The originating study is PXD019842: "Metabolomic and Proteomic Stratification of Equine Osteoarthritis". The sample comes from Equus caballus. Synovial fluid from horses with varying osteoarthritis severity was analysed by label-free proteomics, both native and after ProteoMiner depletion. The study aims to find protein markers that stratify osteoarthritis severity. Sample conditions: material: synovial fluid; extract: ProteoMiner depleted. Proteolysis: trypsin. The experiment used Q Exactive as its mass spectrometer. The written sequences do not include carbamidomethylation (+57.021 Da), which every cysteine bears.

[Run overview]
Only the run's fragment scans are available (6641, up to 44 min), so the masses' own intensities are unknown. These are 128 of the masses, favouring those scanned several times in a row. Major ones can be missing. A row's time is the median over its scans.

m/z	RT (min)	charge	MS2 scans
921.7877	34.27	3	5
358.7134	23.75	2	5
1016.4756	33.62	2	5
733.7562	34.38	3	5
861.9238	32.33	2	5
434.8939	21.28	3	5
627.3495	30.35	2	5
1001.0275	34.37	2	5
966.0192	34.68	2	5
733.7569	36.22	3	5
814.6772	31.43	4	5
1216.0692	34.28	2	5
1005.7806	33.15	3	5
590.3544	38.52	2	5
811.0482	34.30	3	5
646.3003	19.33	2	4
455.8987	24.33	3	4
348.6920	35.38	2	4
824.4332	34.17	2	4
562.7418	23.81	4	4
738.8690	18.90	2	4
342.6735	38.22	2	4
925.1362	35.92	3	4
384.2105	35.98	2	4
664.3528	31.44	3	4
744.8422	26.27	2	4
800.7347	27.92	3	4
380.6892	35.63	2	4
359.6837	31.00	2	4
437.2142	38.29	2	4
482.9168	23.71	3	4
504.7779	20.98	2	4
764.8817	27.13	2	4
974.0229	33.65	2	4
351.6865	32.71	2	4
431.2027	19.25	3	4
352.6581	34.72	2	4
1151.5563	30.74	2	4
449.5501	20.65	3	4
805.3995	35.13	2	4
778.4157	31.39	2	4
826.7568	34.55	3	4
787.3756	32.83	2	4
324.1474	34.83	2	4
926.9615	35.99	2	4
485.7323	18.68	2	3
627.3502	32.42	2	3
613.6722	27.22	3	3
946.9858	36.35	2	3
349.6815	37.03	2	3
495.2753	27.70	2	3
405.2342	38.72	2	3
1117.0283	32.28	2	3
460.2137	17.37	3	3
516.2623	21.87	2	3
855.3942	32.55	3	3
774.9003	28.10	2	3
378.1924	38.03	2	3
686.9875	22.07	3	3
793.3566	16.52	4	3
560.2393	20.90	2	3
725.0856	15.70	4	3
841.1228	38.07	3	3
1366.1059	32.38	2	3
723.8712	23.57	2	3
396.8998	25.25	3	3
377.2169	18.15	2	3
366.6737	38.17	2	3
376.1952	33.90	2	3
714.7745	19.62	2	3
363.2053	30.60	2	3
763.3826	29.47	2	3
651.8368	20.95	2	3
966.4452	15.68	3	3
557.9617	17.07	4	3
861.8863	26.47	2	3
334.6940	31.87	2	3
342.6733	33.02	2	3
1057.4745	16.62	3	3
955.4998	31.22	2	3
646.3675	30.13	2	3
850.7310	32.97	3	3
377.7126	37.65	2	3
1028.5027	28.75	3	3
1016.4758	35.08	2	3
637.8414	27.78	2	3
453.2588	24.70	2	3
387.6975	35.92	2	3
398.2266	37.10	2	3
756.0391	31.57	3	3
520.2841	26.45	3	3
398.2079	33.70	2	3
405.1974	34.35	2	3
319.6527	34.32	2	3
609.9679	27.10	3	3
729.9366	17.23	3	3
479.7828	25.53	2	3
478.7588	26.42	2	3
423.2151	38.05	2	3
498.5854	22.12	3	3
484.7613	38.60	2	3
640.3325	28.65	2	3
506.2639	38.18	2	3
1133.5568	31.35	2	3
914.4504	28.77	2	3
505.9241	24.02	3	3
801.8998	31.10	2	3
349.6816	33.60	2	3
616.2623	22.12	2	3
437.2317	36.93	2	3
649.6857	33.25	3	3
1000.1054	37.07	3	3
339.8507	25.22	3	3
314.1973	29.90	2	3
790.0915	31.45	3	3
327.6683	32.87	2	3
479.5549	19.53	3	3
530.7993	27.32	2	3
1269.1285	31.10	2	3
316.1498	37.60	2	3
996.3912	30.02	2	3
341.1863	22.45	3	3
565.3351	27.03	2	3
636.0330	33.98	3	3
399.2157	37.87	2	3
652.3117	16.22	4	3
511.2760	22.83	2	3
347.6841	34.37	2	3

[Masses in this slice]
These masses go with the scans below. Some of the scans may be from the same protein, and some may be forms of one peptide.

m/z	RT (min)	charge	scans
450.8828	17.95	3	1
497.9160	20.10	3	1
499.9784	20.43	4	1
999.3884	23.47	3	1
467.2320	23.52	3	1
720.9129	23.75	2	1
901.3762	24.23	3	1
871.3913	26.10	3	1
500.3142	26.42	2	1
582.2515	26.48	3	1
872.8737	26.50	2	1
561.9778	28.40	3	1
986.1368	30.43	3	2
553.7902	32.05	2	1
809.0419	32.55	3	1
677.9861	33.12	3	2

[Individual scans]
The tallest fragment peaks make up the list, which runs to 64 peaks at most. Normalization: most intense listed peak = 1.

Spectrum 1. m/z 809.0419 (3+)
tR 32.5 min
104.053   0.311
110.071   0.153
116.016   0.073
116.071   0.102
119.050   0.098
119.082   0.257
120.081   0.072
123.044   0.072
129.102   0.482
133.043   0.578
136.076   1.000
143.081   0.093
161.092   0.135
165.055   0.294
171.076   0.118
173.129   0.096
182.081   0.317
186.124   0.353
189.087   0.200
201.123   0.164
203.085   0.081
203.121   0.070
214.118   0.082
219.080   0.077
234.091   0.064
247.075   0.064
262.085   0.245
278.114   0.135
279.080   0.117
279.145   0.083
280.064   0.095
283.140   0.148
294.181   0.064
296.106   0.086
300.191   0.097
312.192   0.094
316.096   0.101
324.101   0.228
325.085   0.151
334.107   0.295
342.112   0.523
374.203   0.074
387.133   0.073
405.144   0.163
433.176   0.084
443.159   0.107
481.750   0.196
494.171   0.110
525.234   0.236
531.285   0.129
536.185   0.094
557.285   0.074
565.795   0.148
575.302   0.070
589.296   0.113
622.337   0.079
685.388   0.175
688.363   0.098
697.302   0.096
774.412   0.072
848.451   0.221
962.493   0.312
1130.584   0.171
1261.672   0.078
Possible peptides:
1. STGKPTLYNVSLVMSDMASTCY (0.90)
Source protein: Ig mu chain C region (IGHM, A0A9L0S925)
Peak labels: 182.08 -> y1 +Y; 342.11 -> y2 +C; 443.16 -> y3 +T; 189.09 -> b2 +ST; 374.20 -> b4 +GK; 685.39 -> b7 +PTL; 848.45 -> b8 +Y; 962.49 -> b9 +N; 481.75 -> b9^2; 531.29 -> b10^2 +V; 1261.67 -> b12 +SL; 324.10 -> y2-18; 171.08 -> b2-18; 1130.58 -> b11-18; 565.80 -> b11-18^2; 622.34 -> b12-18^2; 161.09 -> a2; 294.18 -> int(PTL-18); 300.19 -> int(VSL); 312.19 -> int(PTL); 316.10 -> int(MSD-18); 334.11 -> int(MSD); 405.14 -> int(SDMA); 433.18 -> int(VMSD); 589.30 -> int(PTLYN); 688.36 -> int(PTLYNV); 104.05 -> imm. M; 133.04 -> imm. C(cam); 136.08 -> imm. Y

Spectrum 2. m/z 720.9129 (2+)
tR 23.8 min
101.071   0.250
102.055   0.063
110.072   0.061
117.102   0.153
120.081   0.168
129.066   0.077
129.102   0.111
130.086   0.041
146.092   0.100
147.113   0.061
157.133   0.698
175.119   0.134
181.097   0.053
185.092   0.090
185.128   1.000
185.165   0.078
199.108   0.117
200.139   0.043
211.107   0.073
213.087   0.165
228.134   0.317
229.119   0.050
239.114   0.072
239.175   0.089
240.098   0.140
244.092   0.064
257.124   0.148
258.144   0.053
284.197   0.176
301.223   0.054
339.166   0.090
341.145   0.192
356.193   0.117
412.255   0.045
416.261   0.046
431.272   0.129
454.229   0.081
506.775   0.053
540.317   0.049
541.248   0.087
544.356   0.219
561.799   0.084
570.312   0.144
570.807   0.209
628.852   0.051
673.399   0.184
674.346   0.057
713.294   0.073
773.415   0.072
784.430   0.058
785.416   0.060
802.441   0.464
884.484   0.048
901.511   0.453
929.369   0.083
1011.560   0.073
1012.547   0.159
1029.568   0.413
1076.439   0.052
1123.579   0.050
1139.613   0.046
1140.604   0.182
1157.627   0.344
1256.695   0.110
Possible peptides:
1. ALVQQVEELRQK (0.99)
Source protein: Apolipoprotein A-IV (APOA4, A0A5F5PEE6)
Peak labels: 147.11 -> y1 +K; 431.27 -> y3 +RQ; 544.36 -> y4 +L; 673.40 -> y5 +E; 802.44 -> y6 +E; 901.51 -> y7 +V; 1029.57 -> y8 +Q; 1157.63 -> y9 +Q; 1256.70 -> y10 +V; 628.85 -> y10^2; 185.13 -> b2 +AL; 284.20 -> b3 +V; 412.26 -> b4 +Q; 540.32 -> b5 +Q; 129.10 -> y1-18; 130.09 -> y1-17; 258.14 -> y2-17; 784.43 -> y6-18; 785.42 -> y6-17; 884.48 -> y7-17; 1011.56 -> y8-18; 1012.55 -> y8-17; 506.78 -> y8-17^2; 1139.61 -> y9-18; 1140.60 -> y9-17; 570.31 -> y9-18^2; 570.81 -> y9-17^2; 157.13 -> a2; 200.14 -> int(VQ-28); 211.11 -> int(VE-18); 228.13 -> int(VQ); 229.12 -> int(VE); 257.12 -> int(QQ); 356.19 -> int(VQQ); 101.07 -> imm. Q; 102.06 -> imm. E

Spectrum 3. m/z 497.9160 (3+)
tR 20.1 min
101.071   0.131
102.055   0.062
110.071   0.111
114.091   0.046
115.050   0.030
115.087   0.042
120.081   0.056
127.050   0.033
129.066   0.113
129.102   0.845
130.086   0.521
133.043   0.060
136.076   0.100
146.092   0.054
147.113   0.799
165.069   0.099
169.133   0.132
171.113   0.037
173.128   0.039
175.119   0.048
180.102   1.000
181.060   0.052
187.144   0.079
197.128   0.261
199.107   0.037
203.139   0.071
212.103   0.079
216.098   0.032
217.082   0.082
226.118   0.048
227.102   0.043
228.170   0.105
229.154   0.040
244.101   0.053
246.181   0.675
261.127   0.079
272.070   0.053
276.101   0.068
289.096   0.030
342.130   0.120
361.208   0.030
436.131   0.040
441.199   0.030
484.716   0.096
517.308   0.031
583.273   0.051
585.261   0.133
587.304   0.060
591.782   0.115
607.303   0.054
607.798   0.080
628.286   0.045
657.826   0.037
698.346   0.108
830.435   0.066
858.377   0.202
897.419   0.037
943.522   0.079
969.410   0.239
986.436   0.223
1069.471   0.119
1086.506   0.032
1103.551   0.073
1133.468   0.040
Possible peptides:
1. LM(+15.99)QCLSRPEDVK (0.99)
Source protein: Sushi domain-containing protein (LOC106783161, F6YWC0)
Peak labels: 147.11 -> y1 +K; 246.18 -> y2 +V; 361.21 -> y3 +D; 587.30 -> y5 +PE; 830.44 -> y7 +SR; 943.52 -> y8 +L; 1103.55 -> y9 +C; 261.13 -> b2 +LM(+15.99); 129.10 -> y1-18; 130.09 -> y1-17; 228.17 -> y2-18; 229.15 -> y2-17; 607.30 -> y10-18^2; 607.80 -> y10-17^2; 197.13 -> b2-64; 342.13 -> int(PED); 436.13 -> int(M(+15.99)QC); 441.20 -> int(PEDV); 101.07 -> imm. Q; 102.06 -> imm. E; 133.04 -> imm. C(cam)

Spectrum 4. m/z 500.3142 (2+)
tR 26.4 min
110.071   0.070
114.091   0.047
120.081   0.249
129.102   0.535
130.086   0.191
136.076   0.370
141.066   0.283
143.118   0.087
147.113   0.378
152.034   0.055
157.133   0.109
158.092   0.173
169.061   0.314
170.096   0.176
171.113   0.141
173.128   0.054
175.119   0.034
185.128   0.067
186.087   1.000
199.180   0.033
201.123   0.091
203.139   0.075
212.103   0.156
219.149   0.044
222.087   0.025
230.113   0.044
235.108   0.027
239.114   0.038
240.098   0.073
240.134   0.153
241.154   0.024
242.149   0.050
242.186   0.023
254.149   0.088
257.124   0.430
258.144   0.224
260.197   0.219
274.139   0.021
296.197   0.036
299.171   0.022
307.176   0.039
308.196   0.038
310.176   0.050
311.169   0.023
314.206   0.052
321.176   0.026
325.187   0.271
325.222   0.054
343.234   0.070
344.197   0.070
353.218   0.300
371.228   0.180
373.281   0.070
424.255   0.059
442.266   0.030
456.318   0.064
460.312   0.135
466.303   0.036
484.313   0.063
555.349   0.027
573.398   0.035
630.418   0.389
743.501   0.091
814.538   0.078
Possible peptides:
1. ANAIGISLIK (0.99)
Source protein: Glycerol-3-phosphate dehydrogenase [NAD(+)] (GPD1, A0A3Q2HV72)
Peak labels: 147.11 -> y1 +K; 260.20 -> y2 +I; 373.28 -> y3 +L; 460.31 -> y4 +S; 573.40 -> y5 +I; 630.42 -> y6 +G; 743.50 -> y7 +I; 814.54 -> y8 +A; 186.09 -> b2 +AN; 257.12 -> b3 +A; 129.10 -> y1-18; 130.09 -> y1-17; 242.19 -> y2-18; 169.06 -> b2-17; 239.11 -> b3-18; 240.10 -> b3-17; 158.09 -> a2; 143.12 -> int(IG-28); 157.13 -> int(AI-28); 171.11 -> int(IG); 173.13 -> int(IS-28); 185.13 -> int(AI); 201.12 -> int(IS); 240.13 -> int(GIS-18); 242.15 -> int(AIG); 258.14 -> int(GIS); 296.20 -> int(ISL-18); 299.17 -> int(NAI); 314.21 -> int(ISL); 371.23 -> int(IGIS)

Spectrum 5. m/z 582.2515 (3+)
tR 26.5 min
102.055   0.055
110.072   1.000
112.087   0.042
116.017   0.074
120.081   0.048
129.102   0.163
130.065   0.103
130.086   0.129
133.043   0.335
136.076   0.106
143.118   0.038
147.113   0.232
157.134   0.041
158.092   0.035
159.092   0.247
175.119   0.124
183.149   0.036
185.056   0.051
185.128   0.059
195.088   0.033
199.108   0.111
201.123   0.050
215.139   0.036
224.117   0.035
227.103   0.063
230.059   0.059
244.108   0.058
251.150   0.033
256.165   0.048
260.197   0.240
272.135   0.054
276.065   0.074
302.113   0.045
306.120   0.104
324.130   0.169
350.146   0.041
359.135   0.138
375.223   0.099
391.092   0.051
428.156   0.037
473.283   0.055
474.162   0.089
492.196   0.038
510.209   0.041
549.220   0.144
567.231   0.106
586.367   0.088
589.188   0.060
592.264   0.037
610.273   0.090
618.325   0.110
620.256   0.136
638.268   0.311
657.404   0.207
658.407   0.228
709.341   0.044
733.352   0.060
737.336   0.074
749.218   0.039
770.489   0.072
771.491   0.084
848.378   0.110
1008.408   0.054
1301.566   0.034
Possible peptides:
1. EGHWGAVCDDGWDIK (0.99)
Source protein: CD5 molecule like (CD5L, A0A9L0TP99)
Peak labels: 147.11 -> y1 +K; 260.20 -> y2 +I; 375.22 -> y3 +D; 618.33 -> y5 +GW; 733.35 -> y6 +D; 848.38 -> y7 +D; 1008.41 -> y8 +C; 324.13 -> b3 +EGH; 510.21 -> b4 +W; 567.23 -> b5 +G; 638.27 -> b6 +A; 737.34 -> b7 +V; 129.10 -> y1-18; 130.09 -> y1-17; 306.12 -> b3-18; 492.20 -> b4-18; 549.22 -> b5-18; 620.26 -> b6-18; 102.06 -> a1; 610.27 -> a6; 709.34 -> a7; 195.09 -> int(GH); 244.11 -> int(WG); 276.07 -> int(CD); 302.11 -> int(WD); 359.14 -> int(DGW); 391.09 -> int(CDD); 474.16 -> int(DDGW); 110.07 -> imm. H; 133.04 -> imm. C(cam); 159.09 -> imm. W

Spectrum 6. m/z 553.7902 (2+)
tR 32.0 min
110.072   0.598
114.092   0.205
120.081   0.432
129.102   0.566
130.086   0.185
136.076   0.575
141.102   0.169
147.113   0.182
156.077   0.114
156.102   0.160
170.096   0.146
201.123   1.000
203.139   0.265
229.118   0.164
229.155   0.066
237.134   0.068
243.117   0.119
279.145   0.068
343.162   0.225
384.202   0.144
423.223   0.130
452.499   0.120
Possible peptides: unidentified

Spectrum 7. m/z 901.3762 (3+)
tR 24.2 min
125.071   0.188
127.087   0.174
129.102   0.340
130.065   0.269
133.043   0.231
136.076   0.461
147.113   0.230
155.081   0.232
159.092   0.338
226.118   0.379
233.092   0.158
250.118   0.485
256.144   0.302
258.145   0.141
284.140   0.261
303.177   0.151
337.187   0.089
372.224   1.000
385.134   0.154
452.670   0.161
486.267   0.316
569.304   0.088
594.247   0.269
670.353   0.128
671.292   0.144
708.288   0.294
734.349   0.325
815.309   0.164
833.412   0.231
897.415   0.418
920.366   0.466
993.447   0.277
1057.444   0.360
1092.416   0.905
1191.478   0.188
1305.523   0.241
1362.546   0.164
Possible peptides:
1. NYCRNPDGDVNGPWCYTM(+15.99)NPQK (0.99)
Source protein: Plasminogen (PLG, A0A9L0SQ87)
Peak labels: 147.11 -> y1 +K; 372.22 -> y3 +PQ; 486.27 -> y4 +N; 734.35 -> y6 +TM(+15.99); 897.42 -> y7 +Y; 1057.44 -> y8 +C; 594.25 -> b4; 708.29 -> b5 +N; 920.37 -> b7 +PD; 1092.42 -> b9 +GD; 1191.48 -> b10 +V; 1305.52 -> b11 +N; 1362.55 -> b12 +G; 129.10 -> y1-18; 258.15 -> y2-17; 569.30 -> y5-64; 670.35 -> y6-64; 833.41 -> y7-64; 993.45 -> y8-64; 250.12 -> a2; 127.09 -> int(GP-28); 155.08 -> int(GP); 226.12 -> int(PQ); 256.14 -> int(PW-28); 284.14 -> int(PW); 385.13 -> int(PDGD); 133.04 -> imm. C(cam); 136.08 -> imm. Y; 159.09 -> imm. W

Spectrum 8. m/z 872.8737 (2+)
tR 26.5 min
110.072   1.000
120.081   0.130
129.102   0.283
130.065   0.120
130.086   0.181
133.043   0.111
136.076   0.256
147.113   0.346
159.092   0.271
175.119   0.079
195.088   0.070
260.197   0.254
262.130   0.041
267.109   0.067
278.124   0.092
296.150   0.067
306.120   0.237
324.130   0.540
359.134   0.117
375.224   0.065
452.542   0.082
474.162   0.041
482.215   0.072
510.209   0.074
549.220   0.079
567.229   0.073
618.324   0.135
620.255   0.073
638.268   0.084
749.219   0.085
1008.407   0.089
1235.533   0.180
Same neutral mass as scan 5, in a different charge state and at about the same time. Shared peaks include that scan's b4, b5, b6, y1, y2, y3, y5 and y8.
Possible peptides:
1. EGHWGAVCDDGWDIK (0.99)
Source protein: CD5 molecule like (CD5L, A0A9L0TP99)
Peak labels: 147.11 -> y1 +K; 260.20 -> y2 +I; 375.22 -> y3 +D; 618.32 -> y5 +GW; 1008.41 -> y8 +CDD; 1235.53 -> y11 +GAV; 324.13 -> b3 +EGH; 510.21 -> b4 +W; 567.23 -> b5 +G; 638.27 -> b6 +A; 129.10 -> y1-18; 130.09 -> y1-17; 306.12 -> b3-18; 549.22 -> b5-18; 620.26 -> b6-18; 482.22 -> a4; 195.09 -> int(GH); 359.13 -> int(DGW); 474.16 -> int(DDGW); 110.07 -> imm. H; 133.04 -> imm. C(cam); 159.09 -> imm. W

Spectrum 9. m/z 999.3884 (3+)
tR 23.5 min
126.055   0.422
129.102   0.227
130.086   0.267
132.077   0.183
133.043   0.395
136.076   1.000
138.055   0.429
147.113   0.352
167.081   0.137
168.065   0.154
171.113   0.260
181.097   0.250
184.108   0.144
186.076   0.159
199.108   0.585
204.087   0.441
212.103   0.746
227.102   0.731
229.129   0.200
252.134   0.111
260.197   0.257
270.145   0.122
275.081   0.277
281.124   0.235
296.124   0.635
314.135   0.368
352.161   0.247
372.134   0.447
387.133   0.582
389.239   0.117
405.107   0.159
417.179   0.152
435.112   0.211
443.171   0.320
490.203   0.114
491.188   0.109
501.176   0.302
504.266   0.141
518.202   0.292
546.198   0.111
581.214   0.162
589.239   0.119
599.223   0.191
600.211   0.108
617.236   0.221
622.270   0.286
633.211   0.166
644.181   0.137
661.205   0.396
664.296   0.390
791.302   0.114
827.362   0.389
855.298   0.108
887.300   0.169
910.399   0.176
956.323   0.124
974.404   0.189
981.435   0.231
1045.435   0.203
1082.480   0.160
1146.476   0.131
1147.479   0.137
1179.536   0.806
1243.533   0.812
Possible peptides:
1. SSPNCAPECNCPESYPTAM(+15.99)YCDELK (0.99)
Source protein: Lumican (LUM, A0A9L0T021)
Peak labels: 147.11 -> y1 +K; 260.20 -> y2 +L; 389.24 -> y3 +E; 504.27 -> y4 +D; 664.30 -> y5 +C; 827.36 -> y6 +Y; 974.40 -> y7 +M(+15.99); 1045.44 -> y8 +A; 1146.48 -> y9 +T; 1243.53 -> y10 +P; 622.27 -> y10^2; 546.20 -> b5; 617.24 -> b6 +A; 129.10 -> y1-18; 130.09 -> y1-17; 910.40 -> y7-64; 981.44 -> y8-64; 1082.48 -> y9-64; 1179.54 -> y10-64; 599.22 -> b6-18; 600.21 -> b6-17; 518.20 -> a5; 589.24 -> a6; 252.13 -> int(PTA-18); 270.15 -> int(PTA); 296.12 -> int(PES-18); 314.14 -> int(PES); 372.13 -> int(PNC); 387.13 -> int(PEC); 405.11 -> int(CDE); 417.18 -> int(PTAM(+15.99)); 435.11 -> int(CNC); 443.17 -> int(PNCA); 501.18 -> int(PECN); 661.21 -> int(PECNC); 133.04 -> imm. C(cam); 136.08 -> imm. Y; 1147.48 -> y9 13C

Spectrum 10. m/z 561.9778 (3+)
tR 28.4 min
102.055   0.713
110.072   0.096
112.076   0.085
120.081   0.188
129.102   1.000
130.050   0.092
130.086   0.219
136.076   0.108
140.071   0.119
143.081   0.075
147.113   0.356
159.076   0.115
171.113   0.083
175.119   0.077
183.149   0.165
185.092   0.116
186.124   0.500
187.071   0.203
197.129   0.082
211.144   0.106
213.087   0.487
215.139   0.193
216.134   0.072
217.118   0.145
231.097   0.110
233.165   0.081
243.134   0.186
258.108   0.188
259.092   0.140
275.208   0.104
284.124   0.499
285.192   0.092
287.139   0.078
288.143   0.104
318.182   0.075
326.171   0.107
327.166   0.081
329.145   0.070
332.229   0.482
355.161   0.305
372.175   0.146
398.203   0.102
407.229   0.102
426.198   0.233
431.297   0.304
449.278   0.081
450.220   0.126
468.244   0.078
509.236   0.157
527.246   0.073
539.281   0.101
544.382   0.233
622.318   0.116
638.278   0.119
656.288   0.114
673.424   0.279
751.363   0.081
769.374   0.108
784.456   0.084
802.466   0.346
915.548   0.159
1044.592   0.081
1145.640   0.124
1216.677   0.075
Possible peptides:
1. TTLRCHLTPVRMAK (0.60)
Source protein: Uncharacterized protein (A0A9L0SHD3), if the peptide is right
Peak labels: 147.11 -> y1 +K; 802.47 -> y7; 915.55 -> y8 +L; 769.37 -> b6; 129.10 -> y1-18; 130.09 -> y1-17; 784.46 -> y7-18; 449.28 -> y8-18^2; 185.09 -> b2-18; 751.36 -> b6-18; 110.07 -> imm. H

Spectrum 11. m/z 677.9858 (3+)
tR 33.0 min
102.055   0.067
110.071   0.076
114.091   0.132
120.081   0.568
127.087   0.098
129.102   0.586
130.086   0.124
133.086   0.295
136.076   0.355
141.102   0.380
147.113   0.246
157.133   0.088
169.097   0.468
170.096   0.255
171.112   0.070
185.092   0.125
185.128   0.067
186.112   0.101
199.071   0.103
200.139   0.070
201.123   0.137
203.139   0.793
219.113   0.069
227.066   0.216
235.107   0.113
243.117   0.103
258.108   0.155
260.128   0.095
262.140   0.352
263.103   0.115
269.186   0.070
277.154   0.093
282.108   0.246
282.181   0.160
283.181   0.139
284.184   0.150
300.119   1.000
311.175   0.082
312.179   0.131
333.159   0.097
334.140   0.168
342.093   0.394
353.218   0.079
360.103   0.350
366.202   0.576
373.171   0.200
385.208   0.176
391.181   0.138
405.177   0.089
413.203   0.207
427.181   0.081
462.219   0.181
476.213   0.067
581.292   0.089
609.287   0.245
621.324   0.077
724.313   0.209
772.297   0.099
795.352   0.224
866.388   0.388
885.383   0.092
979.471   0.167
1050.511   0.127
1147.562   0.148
Possible peptides:
1. EDDLPSDLPALAADFAEDK (0.99)
Source protein: Albumin (ALB, P35747)
Peak labels: 147.11 -> y1 +K; 262.14 -> y2 +D; 391.18 -> y3 +E; 462.22 -> y4 +A; 609.29 -> y5 +F; 724.31 -> y6 +D; 795.35 -> y7 +A; 866.39 -> y8 +A; 979.47 -> y9 +L; 1050.51 -> y10 +A; 1147.56 -> y11 +P; 360.10 -> b3 +EDD; 772.30 -> b7; 885.38 -> b8 +L; 129.10 -> y1-18; 130.09 -> y1-17; 373.17 -> y3-18; 227.07 -> b2-18; 342.09 -> b3-18; 102.06 -> a1; 258.11 -> int(AAD); 282.11 -> int(PSD-18); 282.18 -> int(LPA); 300.12 -> int(PSD); 334.14 -> int(ADF); 353.22 -> int(PALA); 405.18 -> int(AADF); 413.20 -> int(DLPS); 581.29 -> int(PSDLPA); 120.08 -> imm. F

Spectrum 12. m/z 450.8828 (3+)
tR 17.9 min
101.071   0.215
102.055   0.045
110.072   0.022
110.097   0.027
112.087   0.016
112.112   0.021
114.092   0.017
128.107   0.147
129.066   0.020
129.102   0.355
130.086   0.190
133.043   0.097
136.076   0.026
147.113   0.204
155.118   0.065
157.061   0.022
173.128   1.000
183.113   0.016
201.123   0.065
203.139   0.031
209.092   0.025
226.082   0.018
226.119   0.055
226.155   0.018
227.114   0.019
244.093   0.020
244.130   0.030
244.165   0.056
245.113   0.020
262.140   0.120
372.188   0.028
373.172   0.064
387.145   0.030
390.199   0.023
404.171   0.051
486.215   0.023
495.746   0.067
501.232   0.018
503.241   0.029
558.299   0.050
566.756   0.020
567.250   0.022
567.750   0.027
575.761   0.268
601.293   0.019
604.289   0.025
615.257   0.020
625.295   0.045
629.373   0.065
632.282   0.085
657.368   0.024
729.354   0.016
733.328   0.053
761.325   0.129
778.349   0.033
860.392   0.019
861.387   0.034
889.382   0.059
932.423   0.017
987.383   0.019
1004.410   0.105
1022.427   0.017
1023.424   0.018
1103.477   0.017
Possible peptides:
1. TVCSRVEEQDK (0.99)
Source protein: Collagen alpha-1(XIV) chain (COL14A1, A0A9L0RD15)
Peak labels: 147.11 -> y1 +K; 262.14 -> y2 +D; 390.20 -> y3 +Q; 495.75 -> y8^2; 575.76 -> y9^2 +C; 625.30 -> y10^2 +V; 201.12 -> b2 +TV; 604.29 -> b5 +CSR; 129.10 -> y1-18; 130.09 -> y1-17; 244.13 -> y2-18; 245.11 -> y2-17; 372.19 -> y3-18; 373.17 -> y3-17; 501.23 -> y4-18; 566.76 -> y9-18^2; 567.25 -> y9-17^2; 183.11 -> b2-18; 173.13 -> a2; 244.09 -> int(QD); 404.17 -> int(CSR); 503.24 -> int(VCSR); 101.07 -> imm. Q; 102.06 -> imm. E; 112.09 -> imm. R-17; 133.04 -> imm. C(cam); 567.75 -> y9-17^2 13C

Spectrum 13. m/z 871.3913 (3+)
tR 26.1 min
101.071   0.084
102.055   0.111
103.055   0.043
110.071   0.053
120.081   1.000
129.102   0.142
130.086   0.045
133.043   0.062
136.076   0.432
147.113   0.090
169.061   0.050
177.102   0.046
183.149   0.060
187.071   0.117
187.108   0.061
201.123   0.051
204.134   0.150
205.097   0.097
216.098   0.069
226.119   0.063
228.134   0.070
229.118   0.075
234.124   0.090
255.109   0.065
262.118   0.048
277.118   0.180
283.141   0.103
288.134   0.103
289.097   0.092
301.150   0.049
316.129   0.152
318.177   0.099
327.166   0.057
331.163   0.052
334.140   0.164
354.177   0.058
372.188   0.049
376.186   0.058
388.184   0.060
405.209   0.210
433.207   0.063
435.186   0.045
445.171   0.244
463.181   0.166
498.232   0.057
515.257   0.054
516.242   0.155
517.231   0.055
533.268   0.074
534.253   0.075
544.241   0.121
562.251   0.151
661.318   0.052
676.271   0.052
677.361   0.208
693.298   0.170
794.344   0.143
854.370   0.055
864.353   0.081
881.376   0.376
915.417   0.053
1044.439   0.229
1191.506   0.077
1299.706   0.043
Possible peptides:
1. EGFEVVQGSVSSTNFYSTCQSNGK (0.99)
Source protein: Complement C1s subcomponent (C1S, A0A9L0SXE9)
Peak labels: 147.11 -> y1 +K; 204.13 -> y2 +G; 318.18 -> y3 +N; 405.21 -> y4 +S; 533.27 -> y5 +Q; 693.30 -> y6 +C; 794.34 -> y7 +T; 881.38 -> y8 +S; 1044.44 -> y9 +Y; 1191.51 -> y10 +F; 187.07 -> b2 +EG; 334.14 -> b3 +F; 463.18 -> b4 +E; 562.25 -> b5 +V; 661.32 -> b6 +V; 129.10 -> y1-18; 130.09 -> y1-17; 187.11 -> y2-17; 301.15 -> y3-17; 388.18 -> y4-17; 515.26 -> y5-18; 516.24 -> y5-17; 676.27 -> y6-17; 864.35 -> y8-17; 169.06 -> b2-18; 316.13 -> b3-18; 445.17 -> b4-18; 544.24 -> b5-18; 915.42 -> b9-18; 102.06 -> a1; 435.19 -> a4; 534.25 -> a5; 177.10 -> int(GF-28); 201.12 -> int(EV-28); 205.10 -> int(GF); 216.10 -> int(TN); 228.13 -> int(VQ); 229.12 -> int(EV); 234.12 -> int(NF-28); 262.12 -> int(NF); 277.12 -> int(FE); 289.10 -> int(CQ); 331.16 -> int(GSVS); 372.19 -> int(VQGS); 376.19 -> int(FEV); 433.21 -> int(GFEV); 101.07 -> imm. Q; 120.08 -> imm. F; 133.04 -> imm. C(cam); 136.08 -> imm. Y

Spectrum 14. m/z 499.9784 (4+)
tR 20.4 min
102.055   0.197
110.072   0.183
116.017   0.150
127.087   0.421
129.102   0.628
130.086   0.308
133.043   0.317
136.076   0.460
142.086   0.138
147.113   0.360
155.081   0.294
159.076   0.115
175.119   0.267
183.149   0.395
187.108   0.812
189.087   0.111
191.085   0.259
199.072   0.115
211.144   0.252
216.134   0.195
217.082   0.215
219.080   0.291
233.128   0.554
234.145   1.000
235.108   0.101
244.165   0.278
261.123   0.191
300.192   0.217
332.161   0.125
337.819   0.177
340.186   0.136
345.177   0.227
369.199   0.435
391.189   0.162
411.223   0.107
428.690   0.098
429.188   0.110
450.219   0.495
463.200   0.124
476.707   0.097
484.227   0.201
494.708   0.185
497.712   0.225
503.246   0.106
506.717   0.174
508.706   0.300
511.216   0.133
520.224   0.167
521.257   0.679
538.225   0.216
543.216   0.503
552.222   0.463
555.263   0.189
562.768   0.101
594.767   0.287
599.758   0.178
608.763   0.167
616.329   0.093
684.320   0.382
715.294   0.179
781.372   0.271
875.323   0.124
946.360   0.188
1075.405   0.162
Possible peptides:
1. M(+15.99)ATQHRDCSLPYASESK (0.99)
Source protein: Fibulin-1 (FBLN1, A0A3Q2GXX5)
Peak labels: 147.11 -> y1 +K; 234.15 -> y2 +S; 450.22 -> y4 +SE; 521.26 -> y5 +A; 684.32 -> y6 +Y; 781.37 -> y7 +P; 391.19 -> y7^2; 219.08 -> b2 +M(+15.99)A; 428.69 -> b7^2; 508.71 -> b8^2 +C; 552.22 -> b9^2 +S; 608.76 -> b10^2 +L; 129.10 -> y1-18; 130.09 -> y1-17; 216.13 -> y2-18; 345.18 -> y3-18; 503.25 -> y5-18; 155.08 -> b2-64; 543.22 -> b9-18^2; 599.76 -> b10-18^2; 191.09 -> a2; 159.08 -> int(AS); 183.15 -> int(LP-28); 189.09 -> int(SE-28); 199.07 -> int(SE-18); 211.14 -> int(LP); 217.08 -> int(SE); 233.13 -> int(PY-28); 235.11 -> int(YA); 261.12 -> int(PY); 332.16 -> int(PYA); 102.06 -> imm. E; 110.07 -> imm. H; 133.04 -> imm. C(cam); 136.08 -> imm. Y

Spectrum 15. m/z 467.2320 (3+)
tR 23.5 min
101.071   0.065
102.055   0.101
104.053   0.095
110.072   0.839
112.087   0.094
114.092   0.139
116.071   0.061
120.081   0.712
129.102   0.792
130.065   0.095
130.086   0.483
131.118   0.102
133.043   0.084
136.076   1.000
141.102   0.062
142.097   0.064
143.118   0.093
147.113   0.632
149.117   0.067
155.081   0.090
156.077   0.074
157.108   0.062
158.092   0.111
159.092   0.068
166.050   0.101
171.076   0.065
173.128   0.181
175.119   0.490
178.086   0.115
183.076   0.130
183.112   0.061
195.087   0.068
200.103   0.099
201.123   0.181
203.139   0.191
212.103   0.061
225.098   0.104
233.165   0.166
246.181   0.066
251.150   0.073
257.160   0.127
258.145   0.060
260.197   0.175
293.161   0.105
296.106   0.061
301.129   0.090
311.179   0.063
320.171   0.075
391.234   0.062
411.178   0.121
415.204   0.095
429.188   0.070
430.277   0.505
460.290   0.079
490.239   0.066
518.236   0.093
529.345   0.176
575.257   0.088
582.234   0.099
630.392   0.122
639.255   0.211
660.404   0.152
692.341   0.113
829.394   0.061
Possible peptides:
1. RYM(+15.99)DGMTVGVVR (0.98)
Source protein: Fibulin-1 (FBLN1, A0A3Q2GXX5)
Peak labels: 175.12 -> y1 +R; 430.28 -> y4 +GVV; 529.35 -> y5 +V; 630.39 -> y6 +T; 320.17 -> b2 +RY; 582.23 -> b4 +M(+15.99)D; 639.26 -> b5 +G; 157.11 -> y1-18; 158.09 -> y1-17; 257.16 -> y2-17; 518.24 -> b4-64; 575.26 -> b5-64; 258.15 -> int(TVG); 104.05 -> imm. M; 112.09 -> imm. R-17; 136.08 -> imm. Y

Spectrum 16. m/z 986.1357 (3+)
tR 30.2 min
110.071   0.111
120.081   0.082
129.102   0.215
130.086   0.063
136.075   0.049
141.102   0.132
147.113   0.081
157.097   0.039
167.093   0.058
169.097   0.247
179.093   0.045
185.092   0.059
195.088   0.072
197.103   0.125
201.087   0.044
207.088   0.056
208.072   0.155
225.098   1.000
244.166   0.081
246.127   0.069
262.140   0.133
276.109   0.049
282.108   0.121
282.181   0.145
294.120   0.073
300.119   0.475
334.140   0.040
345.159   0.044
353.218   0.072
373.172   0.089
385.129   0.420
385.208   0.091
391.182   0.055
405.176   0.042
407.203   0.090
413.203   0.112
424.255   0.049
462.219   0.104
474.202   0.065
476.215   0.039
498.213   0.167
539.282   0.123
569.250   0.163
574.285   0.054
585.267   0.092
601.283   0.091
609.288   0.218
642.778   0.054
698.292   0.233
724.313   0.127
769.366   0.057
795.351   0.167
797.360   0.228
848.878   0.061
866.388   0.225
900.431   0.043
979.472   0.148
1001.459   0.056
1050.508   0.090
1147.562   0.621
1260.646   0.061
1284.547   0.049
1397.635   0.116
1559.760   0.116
Compared with scan 11, this peptide measures about 924.45 Da heavier. Shared peaks include that scan's y4, y5, y6, y7, y8, y9, y10 and y11. Shifted by that mass: that scan's b3 to 1284.55 (b11 here).
Possible peptides:
1. SHCIAEVKEDDLPSDLPALAADFAEDK (0.99)
Source protein: Albumin (ALB, P35747)
Peak labels: 147.11 -> y1 +K; 262.14 -> y2 +D; 391.18 -> y3 +E; 462.22 -> y4 +A; 609.29 -> y5 +F; 724.31 -> y6 +D; 795.35 -> y7 +A; 866.39 -> y8 +A; 979.47 -> y9 +L; 1050.51 -> y10 +A; 1147.56 -> y11 +P; 574.29 -> y11^2; 1260.65 -> y12 +L; 1559.76 -> y15 +PSD; 225.10 -> b2 +SH; 385.13 -> b3 +C; 498.21 -> b4 +I; 569.25 -> b5 +A; 698.29 -> b6 +E; 797.36 -> b7 +V; 585.27 -> b10^2 +KED; 1284.55 -> b11 +D; 642.78 -> b11^2; 1397.64 -> b12 +L; 848.88 -> b15^2 +PSD; 129.10 -> y1-18; 130.09 -> y1-17; 373.17 -> y3-18; 207.09 -> b2-18; 197.10 -> a2; 769.37 -> a7; 141.10 -> int(PA-28); 157.10 -> int(PS-28); 169.10 -> int(PA); 185.09 -> int(PS); 201.09 -> int(AE); 282.11 -> int(PSD-18); 282.18 -> int(LPA); 300.12 -> int(PSD); 334.14 -> int(ADF); 345.16 -> int(CIA); 353.22 -> int(PALA); 405.18 -> int(AADF); 413.20 -> int(DLPS); 424.26 -> int(PALAA); 474.20 -> int(CIAE); 539.28 -> int(PALAAD); 110.07 -> imm. H; 120.08 -> imm. F

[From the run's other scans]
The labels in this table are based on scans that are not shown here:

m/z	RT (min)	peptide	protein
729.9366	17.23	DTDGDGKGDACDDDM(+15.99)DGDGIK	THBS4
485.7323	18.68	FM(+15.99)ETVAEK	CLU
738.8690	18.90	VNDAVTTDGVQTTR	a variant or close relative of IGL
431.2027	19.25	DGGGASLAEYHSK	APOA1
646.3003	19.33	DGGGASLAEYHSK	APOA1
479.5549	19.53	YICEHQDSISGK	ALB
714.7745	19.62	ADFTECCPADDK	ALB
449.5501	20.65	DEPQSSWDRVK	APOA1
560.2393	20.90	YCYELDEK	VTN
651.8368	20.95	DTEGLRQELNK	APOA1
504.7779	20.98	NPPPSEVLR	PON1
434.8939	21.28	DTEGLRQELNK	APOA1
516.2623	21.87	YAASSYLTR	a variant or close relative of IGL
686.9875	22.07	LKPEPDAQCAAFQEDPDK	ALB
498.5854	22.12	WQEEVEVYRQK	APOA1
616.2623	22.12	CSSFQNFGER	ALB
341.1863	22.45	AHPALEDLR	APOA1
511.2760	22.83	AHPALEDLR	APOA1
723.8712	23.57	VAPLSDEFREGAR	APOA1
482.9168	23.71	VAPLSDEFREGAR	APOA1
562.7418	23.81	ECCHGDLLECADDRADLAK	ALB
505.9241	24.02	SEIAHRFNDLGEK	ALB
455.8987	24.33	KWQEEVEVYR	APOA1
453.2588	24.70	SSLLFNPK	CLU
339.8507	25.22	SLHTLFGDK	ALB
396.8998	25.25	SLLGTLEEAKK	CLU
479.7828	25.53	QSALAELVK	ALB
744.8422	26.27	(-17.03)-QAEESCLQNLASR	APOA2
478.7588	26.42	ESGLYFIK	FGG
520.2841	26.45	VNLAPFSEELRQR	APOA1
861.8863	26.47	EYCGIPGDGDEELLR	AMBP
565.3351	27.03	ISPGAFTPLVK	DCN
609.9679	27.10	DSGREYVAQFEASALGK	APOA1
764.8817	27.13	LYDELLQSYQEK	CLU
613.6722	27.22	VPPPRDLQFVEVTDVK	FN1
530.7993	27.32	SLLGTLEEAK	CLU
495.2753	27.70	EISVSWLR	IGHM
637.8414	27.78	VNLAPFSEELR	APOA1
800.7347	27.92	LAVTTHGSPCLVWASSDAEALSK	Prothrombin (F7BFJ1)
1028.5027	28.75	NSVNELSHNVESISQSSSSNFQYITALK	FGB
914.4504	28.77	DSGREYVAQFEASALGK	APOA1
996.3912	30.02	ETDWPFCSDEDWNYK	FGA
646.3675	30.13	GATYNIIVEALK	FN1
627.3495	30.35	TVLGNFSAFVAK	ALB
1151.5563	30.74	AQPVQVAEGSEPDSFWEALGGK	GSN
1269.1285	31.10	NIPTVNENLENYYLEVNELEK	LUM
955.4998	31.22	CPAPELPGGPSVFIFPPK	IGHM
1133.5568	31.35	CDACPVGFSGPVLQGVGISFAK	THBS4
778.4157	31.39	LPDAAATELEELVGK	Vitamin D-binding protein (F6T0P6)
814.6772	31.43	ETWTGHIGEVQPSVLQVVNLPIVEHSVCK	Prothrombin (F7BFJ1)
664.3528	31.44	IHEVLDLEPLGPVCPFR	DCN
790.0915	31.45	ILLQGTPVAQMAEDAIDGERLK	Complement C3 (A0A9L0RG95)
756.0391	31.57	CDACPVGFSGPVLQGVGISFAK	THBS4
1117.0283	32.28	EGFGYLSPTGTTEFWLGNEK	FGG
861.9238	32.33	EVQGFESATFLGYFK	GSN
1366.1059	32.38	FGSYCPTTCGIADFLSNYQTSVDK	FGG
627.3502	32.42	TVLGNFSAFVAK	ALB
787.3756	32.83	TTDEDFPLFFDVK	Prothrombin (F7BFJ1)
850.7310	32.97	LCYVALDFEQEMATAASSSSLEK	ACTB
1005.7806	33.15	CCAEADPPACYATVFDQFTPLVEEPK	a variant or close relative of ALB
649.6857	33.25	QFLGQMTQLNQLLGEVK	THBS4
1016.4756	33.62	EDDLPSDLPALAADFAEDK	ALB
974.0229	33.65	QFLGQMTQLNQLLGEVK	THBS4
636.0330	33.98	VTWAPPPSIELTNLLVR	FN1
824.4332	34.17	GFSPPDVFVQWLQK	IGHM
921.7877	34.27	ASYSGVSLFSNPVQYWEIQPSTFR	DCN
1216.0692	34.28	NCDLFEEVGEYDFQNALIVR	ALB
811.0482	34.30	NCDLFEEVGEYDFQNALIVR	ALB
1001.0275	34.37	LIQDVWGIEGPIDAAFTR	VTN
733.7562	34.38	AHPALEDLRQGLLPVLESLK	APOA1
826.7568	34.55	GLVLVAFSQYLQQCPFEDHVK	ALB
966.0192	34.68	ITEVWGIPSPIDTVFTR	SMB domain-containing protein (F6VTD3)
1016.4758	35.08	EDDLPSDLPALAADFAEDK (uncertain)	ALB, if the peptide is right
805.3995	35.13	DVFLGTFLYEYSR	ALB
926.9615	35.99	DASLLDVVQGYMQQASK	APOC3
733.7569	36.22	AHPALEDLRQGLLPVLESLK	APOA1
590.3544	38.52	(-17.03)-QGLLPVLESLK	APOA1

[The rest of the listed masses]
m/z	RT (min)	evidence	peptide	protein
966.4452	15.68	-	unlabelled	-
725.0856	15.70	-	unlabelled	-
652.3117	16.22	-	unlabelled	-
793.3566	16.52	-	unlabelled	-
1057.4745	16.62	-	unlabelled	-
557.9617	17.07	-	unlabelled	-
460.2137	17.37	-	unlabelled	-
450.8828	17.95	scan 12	TVCSRVEEQDK	COL14A1
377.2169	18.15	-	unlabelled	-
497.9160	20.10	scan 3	LM(+15.99)QCLSRPEDVK	Sushi domain-containing protein (F6YWC0)
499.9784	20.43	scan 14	M(+15.99)ATQHRDCSLPYASESK	FBLN1
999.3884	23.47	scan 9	SSPNCAPECNCPESYPTAM(+15.99)YCDELK	LUM
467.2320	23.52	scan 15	RYM(+15.99)DGMTVGVVR	FBLN1
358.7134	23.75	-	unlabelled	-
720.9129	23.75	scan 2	ALVQQVEELRQK	APOA4
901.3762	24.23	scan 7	NYCRNPDGDVNGPWCYTM(+15.99)NPQK	PLG
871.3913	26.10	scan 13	EGFEVVQGSVSSTNFYSTCQSNGK	C1S
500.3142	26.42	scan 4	ANAIGISLIK	GPD1
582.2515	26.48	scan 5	EGHWGAVCDDGWDIK	CD5L
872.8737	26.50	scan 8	EGHWGAVCDDGWDIK	CD5L
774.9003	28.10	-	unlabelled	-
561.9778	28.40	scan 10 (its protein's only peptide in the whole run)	TTLRCHLTPVRMAK (uncertain)	Uncharacterized protein (A0A9L0SHD3), if the peptide is right (rests on one peptide)
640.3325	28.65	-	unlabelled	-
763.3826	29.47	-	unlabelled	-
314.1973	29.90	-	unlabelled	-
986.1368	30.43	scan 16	SHCIAEVKEDDLPSDLPALAADFAEDK	ALB
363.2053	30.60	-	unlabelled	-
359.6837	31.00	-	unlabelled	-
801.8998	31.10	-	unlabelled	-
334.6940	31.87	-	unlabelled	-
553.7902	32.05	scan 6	unlabelled	-
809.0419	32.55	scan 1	STGKPTLYNVSLVMSDMASTCY	IGHM
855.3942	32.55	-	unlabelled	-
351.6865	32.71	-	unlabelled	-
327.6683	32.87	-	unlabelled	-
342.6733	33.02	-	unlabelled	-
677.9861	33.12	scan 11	EDDLPSDLPALAADFAEDK	ALB
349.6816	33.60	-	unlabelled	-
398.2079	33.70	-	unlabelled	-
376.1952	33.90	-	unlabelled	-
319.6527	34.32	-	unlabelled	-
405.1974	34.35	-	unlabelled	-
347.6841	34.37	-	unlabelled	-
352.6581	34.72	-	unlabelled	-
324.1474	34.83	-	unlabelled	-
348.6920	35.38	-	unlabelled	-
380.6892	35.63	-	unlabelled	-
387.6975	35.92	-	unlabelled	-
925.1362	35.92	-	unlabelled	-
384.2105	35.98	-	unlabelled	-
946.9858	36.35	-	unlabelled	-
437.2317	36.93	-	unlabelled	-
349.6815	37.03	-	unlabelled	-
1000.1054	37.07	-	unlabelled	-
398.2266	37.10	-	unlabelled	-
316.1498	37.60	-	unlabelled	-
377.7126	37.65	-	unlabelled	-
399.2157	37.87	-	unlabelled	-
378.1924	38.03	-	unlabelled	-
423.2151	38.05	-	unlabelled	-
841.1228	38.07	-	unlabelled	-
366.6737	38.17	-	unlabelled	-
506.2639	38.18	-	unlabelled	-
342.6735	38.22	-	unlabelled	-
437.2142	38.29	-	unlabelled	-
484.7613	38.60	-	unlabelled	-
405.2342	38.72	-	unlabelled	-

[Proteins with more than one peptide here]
- Scans 11 and 16: 2 peptides of Albumin (ALB, P35747). These scans cover residues 310-336 of its 607 residues.
- Scans 14 and 15: 2 peptides of Fibulin-1 (FBLN1, A0A3Q2GXX5). These scans cover residues 42-58 and 652-663 of its 705 residues.